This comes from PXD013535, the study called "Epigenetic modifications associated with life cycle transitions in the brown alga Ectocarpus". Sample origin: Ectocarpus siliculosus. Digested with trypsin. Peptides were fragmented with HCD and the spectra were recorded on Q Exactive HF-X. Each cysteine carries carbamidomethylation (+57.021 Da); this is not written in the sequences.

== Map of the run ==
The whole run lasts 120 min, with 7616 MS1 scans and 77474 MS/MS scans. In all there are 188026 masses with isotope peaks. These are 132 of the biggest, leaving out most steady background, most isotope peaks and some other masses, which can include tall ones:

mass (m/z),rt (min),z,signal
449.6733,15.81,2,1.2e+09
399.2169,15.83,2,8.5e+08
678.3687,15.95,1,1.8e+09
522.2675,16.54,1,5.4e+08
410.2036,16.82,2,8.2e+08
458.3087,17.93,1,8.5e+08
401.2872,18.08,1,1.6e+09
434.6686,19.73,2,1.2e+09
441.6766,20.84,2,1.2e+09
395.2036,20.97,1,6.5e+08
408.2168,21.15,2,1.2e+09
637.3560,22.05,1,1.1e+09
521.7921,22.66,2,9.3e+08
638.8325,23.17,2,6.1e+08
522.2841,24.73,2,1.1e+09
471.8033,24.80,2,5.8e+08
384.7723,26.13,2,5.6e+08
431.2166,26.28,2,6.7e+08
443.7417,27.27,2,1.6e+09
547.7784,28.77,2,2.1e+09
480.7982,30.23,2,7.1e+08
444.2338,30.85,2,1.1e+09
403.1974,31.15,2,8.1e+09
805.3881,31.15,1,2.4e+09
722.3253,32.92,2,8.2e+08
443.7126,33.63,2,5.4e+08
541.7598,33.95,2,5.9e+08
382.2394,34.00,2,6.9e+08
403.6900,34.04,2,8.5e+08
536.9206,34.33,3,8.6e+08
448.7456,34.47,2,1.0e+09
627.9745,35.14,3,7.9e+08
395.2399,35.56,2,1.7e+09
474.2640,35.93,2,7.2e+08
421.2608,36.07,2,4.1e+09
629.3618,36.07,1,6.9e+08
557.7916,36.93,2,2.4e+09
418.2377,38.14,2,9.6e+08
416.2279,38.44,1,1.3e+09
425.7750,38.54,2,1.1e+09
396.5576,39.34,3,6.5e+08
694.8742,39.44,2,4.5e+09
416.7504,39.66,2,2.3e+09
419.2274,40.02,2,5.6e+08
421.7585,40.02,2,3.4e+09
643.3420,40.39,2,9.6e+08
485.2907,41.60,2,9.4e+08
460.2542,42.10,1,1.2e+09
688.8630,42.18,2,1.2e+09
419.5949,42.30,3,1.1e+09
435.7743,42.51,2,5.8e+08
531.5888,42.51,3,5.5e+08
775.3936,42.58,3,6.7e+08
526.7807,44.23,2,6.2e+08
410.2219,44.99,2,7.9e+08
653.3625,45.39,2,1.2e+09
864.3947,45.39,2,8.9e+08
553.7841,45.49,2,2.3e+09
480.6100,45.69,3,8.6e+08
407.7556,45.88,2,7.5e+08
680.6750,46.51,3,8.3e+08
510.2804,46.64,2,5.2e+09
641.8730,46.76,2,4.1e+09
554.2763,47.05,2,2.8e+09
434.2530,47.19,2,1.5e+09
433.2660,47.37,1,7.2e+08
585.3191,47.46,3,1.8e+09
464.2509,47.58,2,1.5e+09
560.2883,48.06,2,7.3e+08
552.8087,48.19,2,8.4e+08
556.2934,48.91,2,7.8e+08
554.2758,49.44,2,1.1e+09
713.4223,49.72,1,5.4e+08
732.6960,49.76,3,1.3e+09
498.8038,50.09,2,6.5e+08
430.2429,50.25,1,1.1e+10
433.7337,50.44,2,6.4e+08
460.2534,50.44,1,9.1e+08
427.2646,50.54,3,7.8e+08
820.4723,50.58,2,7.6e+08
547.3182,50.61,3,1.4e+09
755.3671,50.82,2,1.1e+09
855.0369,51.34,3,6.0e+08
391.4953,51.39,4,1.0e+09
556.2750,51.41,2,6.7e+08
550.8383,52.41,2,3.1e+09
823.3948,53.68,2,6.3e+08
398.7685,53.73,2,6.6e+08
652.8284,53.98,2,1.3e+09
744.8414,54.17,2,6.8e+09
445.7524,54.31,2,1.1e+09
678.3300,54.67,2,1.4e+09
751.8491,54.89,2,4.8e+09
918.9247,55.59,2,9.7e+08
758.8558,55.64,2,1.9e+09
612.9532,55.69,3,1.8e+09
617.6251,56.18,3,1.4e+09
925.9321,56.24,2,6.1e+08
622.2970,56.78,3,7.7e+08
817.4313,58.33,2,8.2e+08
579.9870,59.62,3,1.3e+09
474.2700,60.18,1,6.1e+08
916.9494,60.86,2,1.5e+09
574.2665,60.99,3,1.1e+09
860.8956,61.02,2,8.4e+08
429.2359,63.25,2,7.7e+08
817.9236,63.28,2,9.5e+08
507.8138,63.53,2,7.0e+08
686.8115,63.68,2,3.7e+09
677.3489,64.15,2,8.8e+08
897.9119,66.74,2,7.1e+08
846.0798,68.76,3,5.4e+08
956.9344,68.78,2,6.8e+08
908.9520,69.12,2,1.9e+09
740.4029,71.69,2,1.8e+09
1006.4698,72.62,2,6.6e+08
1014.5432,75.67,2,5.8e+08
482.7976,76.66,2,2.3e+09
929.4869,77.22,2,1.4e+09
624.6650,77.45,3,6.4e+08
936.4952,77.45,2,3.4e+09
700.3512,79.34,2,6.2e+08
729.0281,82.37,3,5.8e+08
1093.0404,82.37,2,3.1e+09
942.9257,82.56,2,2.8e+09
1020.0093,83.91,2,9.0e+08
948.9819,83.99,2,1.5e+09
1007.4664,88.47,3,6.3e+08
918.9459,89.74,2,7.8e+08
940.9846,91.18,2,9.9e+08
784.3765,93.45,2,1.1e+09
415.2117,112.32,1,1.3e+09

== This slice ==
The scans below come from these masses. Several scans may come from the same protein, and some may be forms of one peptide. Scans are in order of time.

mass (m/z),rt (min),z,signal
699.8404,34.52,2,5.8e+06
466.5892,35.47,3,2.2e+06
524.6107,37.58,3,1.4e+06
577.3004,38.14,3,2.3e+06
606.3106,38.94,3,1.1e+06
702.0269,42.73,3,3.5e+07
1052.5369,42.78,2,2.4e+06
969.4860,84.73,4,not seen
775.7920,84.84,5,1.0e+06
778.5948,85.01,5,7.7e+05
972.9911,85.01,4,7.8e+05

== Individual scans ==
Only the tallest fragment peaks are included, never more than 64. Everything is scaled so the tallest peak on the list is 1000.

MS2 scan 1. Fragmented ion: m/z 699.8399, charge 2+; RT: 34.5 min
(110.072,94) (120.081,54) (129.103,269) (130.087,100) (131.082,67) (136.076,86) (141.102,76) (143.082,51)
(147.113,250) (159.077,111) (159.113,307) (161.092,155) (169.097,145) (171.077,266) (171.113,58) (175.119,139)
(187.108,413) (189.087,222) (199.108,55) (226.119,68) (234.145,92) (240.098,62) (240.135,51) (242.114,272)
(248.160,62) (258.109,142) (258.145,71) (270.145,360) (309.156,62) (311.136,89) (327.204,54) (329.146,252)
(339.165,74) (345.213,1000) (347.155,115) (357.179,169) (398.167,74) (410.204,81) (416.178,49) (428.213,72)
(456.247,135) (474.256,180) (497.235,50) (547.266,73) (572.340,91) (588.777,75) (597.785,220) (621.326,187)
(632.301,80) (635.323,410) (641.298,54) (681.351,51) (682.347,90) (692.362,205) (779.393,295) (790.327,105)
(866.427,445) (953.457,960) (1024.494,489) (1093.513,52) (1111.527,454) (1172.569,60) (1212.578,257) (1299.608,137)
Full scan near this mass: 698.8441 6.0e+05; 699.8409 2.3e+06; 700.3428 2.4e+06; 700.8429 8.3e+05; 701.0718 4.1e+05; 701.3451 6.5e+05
Peptide: VSTSASSSAFEPTK
Estimated confidence: very high, 99%
What each peak is: 147.113 y1, 248.160 y2, 345.213 y3, 474.256 y4, 621.326 y5, 692.362 y6, 779.393 y7, 866.427 y8, 953.457 y9, 1024.494 y10, 1111.527 y11, 1212.578 y12, 1299.608 y13, 187.108 b2, 129.103 y1-18, 130.087 y1-17, 327.204 y3-18, 456.247 y4-18, 1093.513 y11-18, 547.266 y11-18^2+, 597.785 y12-18^2+, 641.298 y13-18^2+, 169.097 b2-18, 270.145 b3-18, 357.179 b4-18, 428.213 b5-18, 159.113 a2, 131.082 SA-28 internal, 159.077 SA internal, 161.092 ST-28 internal, 171.077 ST-18 internal, 171.113 PT-28 internal, 189.087 ST internal, 199.108 PT internal, 347.155 STSA internal, 120.081 imm(F)

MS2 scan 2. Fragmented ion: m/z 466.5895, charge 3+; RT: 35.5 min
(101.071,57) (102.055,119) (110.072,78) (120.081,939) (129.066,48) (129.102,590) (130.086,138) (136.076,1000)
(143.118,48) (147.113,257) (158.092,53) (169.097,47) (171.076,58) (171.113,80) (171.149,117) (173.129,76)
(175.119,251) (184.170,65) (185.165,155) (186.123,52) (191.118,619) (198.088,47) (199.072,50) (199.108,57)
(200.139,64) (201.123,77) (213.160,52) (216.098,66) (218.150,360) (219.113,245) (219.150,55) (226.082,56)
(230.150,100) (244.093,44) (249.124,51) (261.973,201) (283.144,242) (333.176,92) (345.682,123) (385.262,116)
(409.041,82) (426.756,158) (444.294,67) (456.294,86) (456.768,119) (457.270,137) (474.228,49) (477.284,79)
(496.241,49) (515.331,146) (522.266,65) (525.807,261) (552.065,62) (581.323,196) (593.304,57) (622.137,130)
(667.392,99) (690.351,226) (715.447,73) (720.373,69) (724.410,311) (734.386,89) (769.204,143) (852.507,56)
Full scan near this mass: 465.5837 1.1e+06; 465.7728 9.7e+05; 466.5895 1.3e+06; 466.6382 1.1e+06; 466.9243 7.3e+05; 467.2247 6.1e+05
Peptide: AFEPTKGPNAPLR
Estimated confidence: very high, 99%
What each peak is: 175.119 y1, 385.262 y3, 456.294 y4, 667.392 y6, 724.410 y7, 852.507 y8, 426.756 y8^2+, 477.284 y9^2+, 525.807 y10^2+, 219.113 b2, 158.092 y1-17, 581.323 y11-18^2+, 191.118 a2, 102.055 imm(E), 120.081 imm(F)

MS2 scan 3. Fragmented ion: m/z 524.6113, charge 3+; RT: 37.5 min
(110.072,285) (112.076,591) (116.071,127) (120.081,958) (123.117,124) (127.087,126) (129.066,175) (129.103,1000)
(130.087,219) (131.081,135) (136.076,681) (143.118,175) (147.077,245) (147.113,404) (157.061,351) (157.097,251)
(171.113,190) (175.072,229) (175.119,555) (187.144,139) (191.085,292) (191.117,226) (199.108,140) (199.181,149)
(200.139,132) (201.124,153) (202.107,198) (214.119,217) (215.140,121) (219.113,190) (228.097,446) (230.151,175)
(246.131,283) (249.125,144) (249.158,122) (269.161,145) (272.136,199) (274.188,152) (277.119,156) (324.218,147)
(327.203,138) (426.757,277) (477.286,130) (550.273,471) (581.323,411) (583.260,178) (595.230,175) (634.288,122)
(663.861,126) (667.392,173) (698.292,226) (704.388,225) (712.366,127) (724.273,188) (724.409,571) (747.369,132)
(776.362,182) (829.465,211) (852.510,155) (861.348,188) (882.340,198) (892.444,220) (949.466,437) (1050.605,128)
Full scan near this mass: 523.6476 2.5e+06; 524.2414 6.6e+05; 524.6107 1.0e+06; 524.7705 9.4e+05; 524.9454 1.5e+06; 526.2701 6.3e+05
Compared with scan 2, this peptide measures about 174.07 Da heavier. Recurring here: scan 2's y1, y6, y7, y8, y8^2+ and y9^2+.
Peptide: SSAFEPTKGPNAPLR
Estimated confidence: very high, 99%
What each peak is: 175.119 y1, 667.392 y6, 724.409 y7, 852.510 y8, 426.757 y8^2+, 477.286 y9^2+, 1050.605 y10, 663.861 y12^2+, 175.072 b2, 581.323 y11-18^2+, 157.061 b2-18, 228.097 b3-18, 147.077 a2, 327.203 PTK internal, 120.081 imm(F)

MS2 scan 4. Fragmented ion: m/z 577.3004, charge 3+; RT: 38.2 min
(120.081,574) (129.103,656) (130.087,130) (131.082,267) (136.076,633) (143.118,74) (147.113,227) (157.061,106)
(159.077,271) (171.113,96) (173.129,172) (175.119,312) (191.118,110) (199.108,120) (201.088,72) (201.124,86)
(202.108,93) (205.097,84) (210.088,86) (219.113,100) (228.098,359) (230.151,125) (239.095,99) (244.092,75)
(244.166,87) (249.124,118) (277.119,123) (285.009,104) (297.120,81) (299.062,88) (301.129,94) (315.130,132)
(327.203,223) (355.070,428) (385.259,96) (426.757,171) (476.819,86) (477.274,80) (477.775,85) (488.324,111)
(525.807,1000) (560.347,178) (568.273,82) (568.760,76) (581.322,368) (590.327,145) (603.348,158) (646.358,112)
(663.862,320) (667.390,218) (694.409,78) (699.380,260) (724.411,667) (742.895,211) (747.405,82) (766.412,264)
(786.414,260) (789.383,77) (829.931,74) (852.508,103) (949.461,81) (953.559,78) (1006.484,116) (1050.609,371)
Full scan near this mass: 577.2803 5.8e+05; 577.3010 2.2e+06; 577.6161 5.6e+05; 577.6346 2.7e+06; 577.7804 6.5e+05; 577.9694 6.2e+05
Against scan 3, the neutral mass is about 158.07 Da heavier. Shared peaks include that scan's y1, y6, y7, y8, y8^2+, y9^2+, y10 and y12^2+.
Peptide: ASSSAFEPTKGPNAPLR
Estimated confidence: very high, 99%
What each peak is: 175.119 y1, 385.259 y3, 667.390 y6, 724.411 y7, 852.508 y8, 426.757 y8^2+, 953.559 y9, 477.274 y9^2+, 1050.609 y10, 525.807 y10^2+, 590.327 y11^2+, 663.862 y12^2+, 699.380 y13^2+, 742.895 y14^2+, 786.414 y15^2+, 829.931 y16^2+, 159.077 b2, 1006.484 b10, 581.322 y11-18^2+, 228.098 b3-18, 315.130 b4-18, 131.082 a2, 171.113 PT-28 internal, 191.118 AF-28 internal, 199.108 PT internal, 219.113 AF internal, 230.151 TK internal, 249.124 FE-28 internal, 277.119 FE internal, 327.203 PTK internal, 120.081 imm(F), 477.775 y9^2+ 13C

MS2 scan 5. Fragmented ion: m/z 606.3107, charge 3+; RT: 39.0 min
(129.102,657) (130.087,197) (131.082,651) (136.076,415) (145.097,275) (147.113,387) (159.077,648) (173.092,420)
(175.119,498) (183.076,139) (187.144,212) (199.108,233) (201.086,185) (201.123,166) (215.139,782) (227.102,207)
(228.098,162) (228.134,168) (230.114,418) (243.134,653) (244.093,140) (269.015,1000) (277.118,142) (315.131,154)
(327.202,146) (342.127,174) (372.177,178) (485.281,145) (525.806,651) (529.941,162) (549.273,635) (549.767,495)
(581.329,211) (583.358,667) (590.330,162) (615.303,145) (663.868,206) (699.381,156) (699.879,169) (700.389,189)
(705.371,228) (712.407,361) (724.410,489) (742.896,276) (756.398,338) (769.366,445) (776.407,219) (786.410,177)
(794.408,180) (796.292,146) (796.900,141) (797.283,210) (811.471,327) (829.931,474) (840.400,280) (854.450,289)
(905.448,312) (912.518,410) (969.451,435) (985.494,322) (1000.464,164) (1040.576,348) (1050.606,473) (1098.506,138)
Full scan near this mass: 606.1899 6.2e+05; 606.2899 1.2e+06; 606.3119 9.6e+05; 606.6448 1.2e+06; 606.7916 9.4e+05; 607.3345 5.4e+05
Against scan 4, the neutral mass is about 87.03 Da heavier. Recurring here: that scan's y10, y10^2+, y11^2+, y12^2+, y13^2+, y14^2+, y15^2+ and y16^2+.
Peptide: SASSSAFEPTKGPNAPLR
Estimated confidence: very high, 99%
What each peak is: 175.119 y1, 724.410 y7, 1050.606 y10, 525.806 y10^2+, 590.330 y11^2+, 663.868 y12^2+, 699.381 y13^2+, 742.896 y14^2+, 786.410 y15^2+, 829.931 y16^2+, 159.077 b2, 581.329 y11-18^2+, 228.098 b3-18, 315.131 b4-18, 131.082 a2, 327.202 PTK internal, 699.879 y13^2+ 13C

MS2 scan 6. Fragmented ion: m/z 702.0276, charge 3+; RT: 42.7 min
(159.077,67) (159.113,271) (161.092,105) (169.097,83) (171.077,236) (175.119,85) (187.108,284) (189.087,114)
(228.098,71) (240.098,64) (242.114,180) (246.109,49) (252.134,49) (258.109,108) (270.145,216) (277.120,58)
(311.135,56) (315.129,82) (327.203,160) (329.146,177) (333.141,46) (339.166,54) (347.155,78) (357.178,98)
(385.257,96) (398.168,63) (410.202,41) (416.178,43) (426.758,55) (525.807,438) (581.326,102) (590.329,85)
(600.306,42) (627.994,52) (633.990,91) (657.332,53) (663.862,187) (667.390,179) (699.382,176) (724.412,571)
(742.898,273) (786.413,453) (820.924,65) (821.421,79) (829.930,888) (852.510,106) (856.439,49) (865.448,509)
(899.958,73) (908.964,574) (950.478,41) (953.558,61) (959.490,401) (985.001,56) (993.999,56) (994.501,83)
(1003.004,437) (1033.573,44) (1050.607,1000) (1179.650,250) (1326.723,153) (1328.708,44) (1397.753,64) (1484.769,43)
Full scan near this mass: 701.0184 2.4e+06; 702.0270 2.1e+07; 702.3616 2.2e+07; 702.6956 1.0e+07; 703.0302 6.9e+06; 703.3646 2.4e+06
Compared with scan 5, this peptide measures about 287.15 Da heavier. Shared peaks include scan 5's y10, y10^2+, y11^2+, y12^2+, y13^2+, y14^2+, y15^2+ and y16^2+.
Peptide: VSTSASSSAFEPTKGPNAPLR
Estimated confidence: very high, 99%
What each peak is: 175.119 y1, 385.257 y3, 667.390 y6, 724.412 y7, 852.510 y8, 426.758 y8^2+, 953.558 y9, 1050.607 y10, 525.807 y10^2+, 1179.650 y11, 590.329 y11^2+, 1326.723 y12, 663.862 y12^2+, 1397.753 y13, 699.382 y13^2+, 742.898 y14^2+, 786.413 y15^2+, 829.930 y16^2+, 865.448 y17^2+, 908.964 y18^2+, 959.490 y19^2+, 1003.004 y20^2+, 187.108 b2, 1033.573 y10-17, 581.326 y11-18^2+, 820.924 y16-18^2+, 821.421 y16-17^2+, 856.439 y17-18^2+, 899.958 y18-18^2+, 950.478 y19-18^2+, 993.999 y20-18^2+, 994.501 y20-17^2+, 169.097 b2-18, 270.145 b3-18, 357.178 b4-18, 159.113 a2, 159.077 SA internal, 161.092 ST-28 internal, 171.077 ST-18 internal, 189.087 ST internal, 228.098 SAS-18 internal, 246.109 SAS internal, 277.120 FE internal, 327.203 PTK internal, 333.141 SASS internal, 347.155 STSA internal

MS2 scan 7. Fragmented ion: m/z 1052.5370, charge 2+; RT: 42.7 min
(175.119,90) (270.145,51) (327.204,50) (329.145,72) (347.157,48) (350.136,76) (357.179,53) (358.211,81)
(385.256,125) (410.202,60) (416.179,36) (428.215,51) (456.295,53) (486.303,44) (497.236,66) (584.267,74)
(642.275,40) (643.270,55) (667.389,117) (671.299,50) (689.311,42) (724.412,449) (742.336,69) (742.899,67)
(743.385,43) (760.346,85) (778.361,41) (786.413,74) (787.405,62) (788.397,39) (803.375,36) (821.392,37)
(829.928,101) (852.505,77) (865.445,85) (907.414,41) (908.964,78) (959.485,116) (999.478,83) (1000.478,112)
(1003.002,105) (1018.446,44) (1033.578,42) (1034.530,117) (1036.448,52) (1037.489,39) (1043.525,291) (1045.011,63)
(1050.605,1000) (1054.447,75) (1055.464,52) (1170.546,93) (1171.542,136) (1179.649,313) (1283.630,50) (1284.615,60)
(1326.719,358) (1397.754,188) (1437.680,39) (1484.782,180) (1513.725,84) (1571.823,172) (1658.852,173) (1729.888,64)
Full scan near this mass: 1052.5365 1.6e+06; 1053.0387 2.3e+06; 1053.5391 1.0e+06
Same neutral mass as scan 6, at another charge and at about the same time. Shared peaks include that scan's y13, y14^2+, y15^2+, y16^2+, y17^2+, y18^2+, y19^2+ and y20^2+.
Peptide: VSTSASSSAFEPTKGPNAPLR
Estimated confidence: very high, 99%
What each peak is: 175.119 y1, 385.256 y3, 456.295 y4, 667.389 y6, 724.412 y7, 852.505 y8, 1050.605 y10, 1179.649 y11, 1326.719 y12, 1397.754 y13, 1484.782 y14, 742.899 y14^2+, 1571.823 y15, 786.413 y15^2+, 1658.852 y16, 829.928 y16^2+, 1729.888 y17, 865.445 y17^2+, 908.964 y18^2+, 959.485 y19^2+, 1003.002 y20^2+, 778.361 b9, 1437.680 b15, 1033.578 y10-17, 270.145 b3-18, 357.179 b4-18, 428.215 b5-18, 689.311 b8-18, 760.346 b9-18, 907.414 b10-18, 1043.525 precursor-18^2+, 327.204 PTK internal, 347.157 STSA internal
Likely co-fragmented peptide: EGYLQTQIGNPDGEDKPNK (2+, m/z 1052.00): 350.136 b3, 358.211 y3, 486.303 y4, 999.478 y9, 1170.546 y11, 1283.630 y12

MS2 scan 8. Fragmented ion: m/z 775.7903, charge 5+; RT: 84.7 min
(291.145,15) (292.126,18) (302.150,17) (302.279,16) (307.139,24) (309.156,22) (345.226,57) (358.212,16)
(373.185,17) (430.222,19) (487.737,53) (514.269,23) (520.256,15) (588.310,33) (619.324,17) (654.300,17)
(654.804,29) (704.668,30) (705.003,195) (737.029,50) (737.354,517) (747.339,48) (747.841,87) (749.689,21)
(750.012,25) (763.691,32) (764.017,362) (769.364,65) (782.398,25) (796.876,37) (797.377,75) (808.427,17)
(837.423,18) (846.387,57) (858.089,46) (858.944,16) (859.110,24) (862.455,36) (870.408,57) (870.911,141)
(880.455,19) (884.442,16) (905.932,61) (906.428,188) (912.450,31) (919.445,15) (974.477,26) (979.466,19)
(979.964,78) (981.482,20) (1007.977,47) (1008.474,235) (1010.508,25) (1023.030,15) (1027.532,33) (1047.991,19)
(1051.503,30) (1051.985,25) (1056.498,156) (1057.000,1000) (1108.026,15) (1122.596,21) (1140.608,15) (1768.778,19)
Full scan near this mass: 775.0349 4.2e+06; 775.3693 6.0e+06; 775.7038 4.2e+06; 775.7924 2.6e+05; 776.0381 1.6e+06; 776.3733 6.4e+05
Peptide: ENVVRPANFIYPLFIHEEDFEVEIKPM[Oxidation]PGCLR
Estimated confidence: high, 90%
What each peak is: 846.387 y7, 974.477 y8, 1051.503 y17^2+, 1108.026 y18^2+, 858.089 y21^3+, 912.450 y22^3+, 880.455 b8, 1027.532 b9, 514.269 b9^2+, 1140.608 b10, 1010.508 b25^3+, 430.222 y3-18, 782.398 y7-64, 862.455 b8-18, 1122.596 b10-18

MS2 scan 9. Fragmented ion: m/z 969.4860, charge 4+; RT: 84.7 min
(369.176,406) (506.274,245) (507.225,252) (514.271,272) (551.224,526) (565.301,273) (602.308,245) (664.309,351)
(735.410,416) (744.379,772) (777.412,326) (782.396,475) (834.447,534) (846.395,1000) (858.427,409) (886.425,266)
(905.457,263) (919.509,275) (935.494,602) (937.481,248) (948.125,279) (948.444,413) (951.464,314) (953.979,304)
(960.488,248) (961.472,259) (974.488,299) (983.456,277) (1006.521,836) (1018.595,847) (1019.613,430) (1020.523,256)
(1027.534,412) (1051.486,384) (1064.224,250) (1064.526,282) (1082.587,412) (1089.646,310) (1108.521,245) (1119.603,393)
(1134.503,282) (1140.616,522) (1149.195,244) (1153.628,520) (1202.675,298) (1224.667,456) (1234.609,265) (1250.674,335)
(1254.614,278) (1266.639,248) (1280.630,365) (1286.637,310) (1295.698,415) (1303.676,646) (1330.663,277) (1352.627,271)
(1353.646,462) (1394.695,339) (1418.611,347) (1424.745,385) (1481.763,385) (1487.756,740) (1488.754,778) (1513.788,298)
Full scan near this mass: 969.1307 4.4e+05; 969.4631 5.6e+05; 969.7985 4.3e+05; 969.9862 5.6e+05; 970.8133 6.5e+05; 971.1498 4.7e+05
The same neutral mass as scan 8, at another charge and at about the same time. The peaks in common include scan 8's b9, b9^2+, b10, y7, y8 and y17^2+.
Peptide: ENVVRPANFIYPLFIHEEDFEVEIKPM[Oxidation]PGCLR
Estimated confidence: high, 90%
What each peak is: 602.308 y5, 846.395 y7, 974.488 y8, 1051.486 y17^2+, 1286.637 y21^2+, 1027.534 b9, 514.271 b9^2+, 1140.616 b10, 1303.676 b11, 1020.523 b17^2+, 1280.630 b21^2+, 1394.695 b23^2+, 782.396 y7-64

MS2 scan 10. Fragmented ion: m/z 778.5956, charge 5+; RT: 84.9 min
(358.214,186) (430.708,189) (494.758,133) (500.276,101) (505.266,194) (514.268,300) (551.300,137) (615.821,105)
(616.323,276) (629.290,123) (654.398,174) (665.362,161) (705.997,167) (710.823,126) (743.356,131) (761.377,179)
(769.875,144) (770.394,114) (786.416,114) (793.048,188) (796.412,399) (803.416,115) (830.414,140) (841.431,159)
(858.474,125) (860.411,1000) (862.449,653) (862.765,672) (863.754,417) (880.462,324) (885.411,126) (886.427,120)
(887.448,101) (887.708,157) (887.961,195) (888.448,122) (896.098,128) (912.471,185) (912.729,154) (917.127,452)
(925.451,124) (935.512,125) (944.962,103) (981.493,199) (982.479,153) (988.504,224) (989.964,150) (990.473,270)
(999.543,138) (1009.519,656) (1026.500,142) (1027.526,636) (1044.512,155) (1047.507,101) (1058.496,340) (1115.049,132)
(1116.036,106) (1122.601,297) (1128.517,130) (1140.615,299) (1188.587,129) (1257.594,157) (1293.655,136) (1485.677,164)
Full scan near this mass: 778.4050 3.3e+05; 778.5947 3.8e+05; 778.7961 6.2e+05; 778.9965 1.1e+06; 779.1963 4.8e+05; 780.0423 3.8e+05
Relative to scan 8, the neutral mass is about 14.03 Da heavier. Shared peaks include scan 8's b8, b9, b9^2+ and b10. Shifted by that mass, divided by the ion's charge: that scan's y7 to 860.411, y8 to 988.504, y17^2+ to 1058.496, y18^2+ to 1115.049, y21^3+ to 862.765.
Peptide: ENVVRPANFIYPLFIHEEDFEVEIKPM[Oxidation]PGCLR[Methyl]
Estimated confidence: moderate, 80%
What each peak is: 616.323 y5, 860.411 y7, 430.708 y7^2+, 988.504 y8, 494.758 y8^2+, 551.300 y9^2+, 615.821 y10^2+, 665.362 y11^2+, 803.416 y13^2+, 925.451 y15^2+, 989.964 y16^2+, 1058.496 y17^2+, 705.997 y17^3+, 1115.049 y18^2+, 1188.587 y19^2+, 830.414 y20^3+, 1293.655 y21^2+, 862.765 y21^3+, 917.127 y22^3+, 880.462 b8, 1027.526 b9, 514.268 b9^2+, 1140.615 b10, 796.412 y7-64, 1026.500 y17-64^2+, 862.449 b8-18, 1009.519 b9-18, 505.266 b9-18^2+, 1122.601 b10-18, 999.543 a9, 358.214 PLF internal, 990.473 y16^2+ 13C

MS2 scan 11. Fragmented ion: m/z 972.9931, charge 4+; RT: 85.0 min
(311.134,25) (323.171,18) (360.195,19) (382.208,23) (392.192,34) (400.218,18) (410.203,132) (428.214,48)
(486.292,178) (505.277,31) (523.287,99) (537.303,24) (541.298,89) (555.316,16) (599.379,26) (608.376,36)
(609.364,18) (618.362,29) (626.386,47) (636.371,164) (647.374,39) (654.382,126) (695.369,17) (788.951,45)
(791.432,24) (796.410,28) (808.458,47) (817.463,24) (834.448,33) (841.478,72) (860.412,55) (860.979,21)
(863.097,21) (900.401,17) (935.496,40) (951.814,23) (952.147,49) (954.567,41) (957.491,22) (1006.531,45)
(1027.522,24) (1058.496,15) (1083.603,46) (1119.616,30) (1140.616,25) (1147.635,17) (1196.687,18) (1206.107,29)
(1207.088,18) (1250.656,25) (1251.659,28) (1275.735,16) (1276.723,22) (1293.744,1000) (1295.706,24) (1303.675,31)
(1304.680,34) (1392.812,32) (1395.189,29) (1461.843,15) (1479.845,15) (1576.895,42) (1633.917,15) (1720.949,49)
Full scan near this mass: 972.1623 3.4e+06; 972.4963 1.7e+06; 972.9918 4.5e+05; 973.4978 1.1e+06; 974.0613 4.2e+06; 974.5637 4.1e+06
Peptide: unknown

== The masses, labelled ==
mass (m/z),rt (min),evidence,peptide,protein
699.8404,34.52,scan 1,VSTSASSSAFEPTK,ALAD
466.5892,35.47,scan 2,AFEPTKGPNAPLR,ALAD
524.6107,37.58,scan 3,SSAFEPTKGPNAPLR,ALAD
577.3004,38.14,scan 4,ASSSAFEPTKGPNAPLR,ALAD
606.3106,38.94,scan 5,SASSSAFEPTKGPNAPLR,ALAD
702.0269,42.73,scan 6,VSTSASSSAFEPTKGPNAPLR,ALAD
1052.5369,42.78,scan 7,VSTSASSSAFEPTKGPNAPLR,ALAD
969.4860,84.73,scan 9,ENVVRPANFIYPLFIHEEDFEVEIKPM[Oxidation]PGCLR,ALAD
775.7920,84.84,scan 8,ENVVRPANFIYPLFIHEEDFEVEIKPM[Oxidation]PGCLR,ALAD
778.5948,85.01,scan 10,ENVVRPANFIYPLFIHEEDFEVEIKPM[Oxidation]PGCLR[Methyl] (uncertain),"ALAD, if the peptide is right"
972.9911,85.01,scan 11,no label,-

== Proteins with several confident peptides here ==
- Scans 1, 2, 3, 4, 5, 6, 7, 8 and 9: 7 peptides of Delta-aminolevulinic acid dehydratase (ALAD, D8LEC7). These scans cover residues 56-76 and 106-137 of its 412 residues. Scan 10 may belong here too.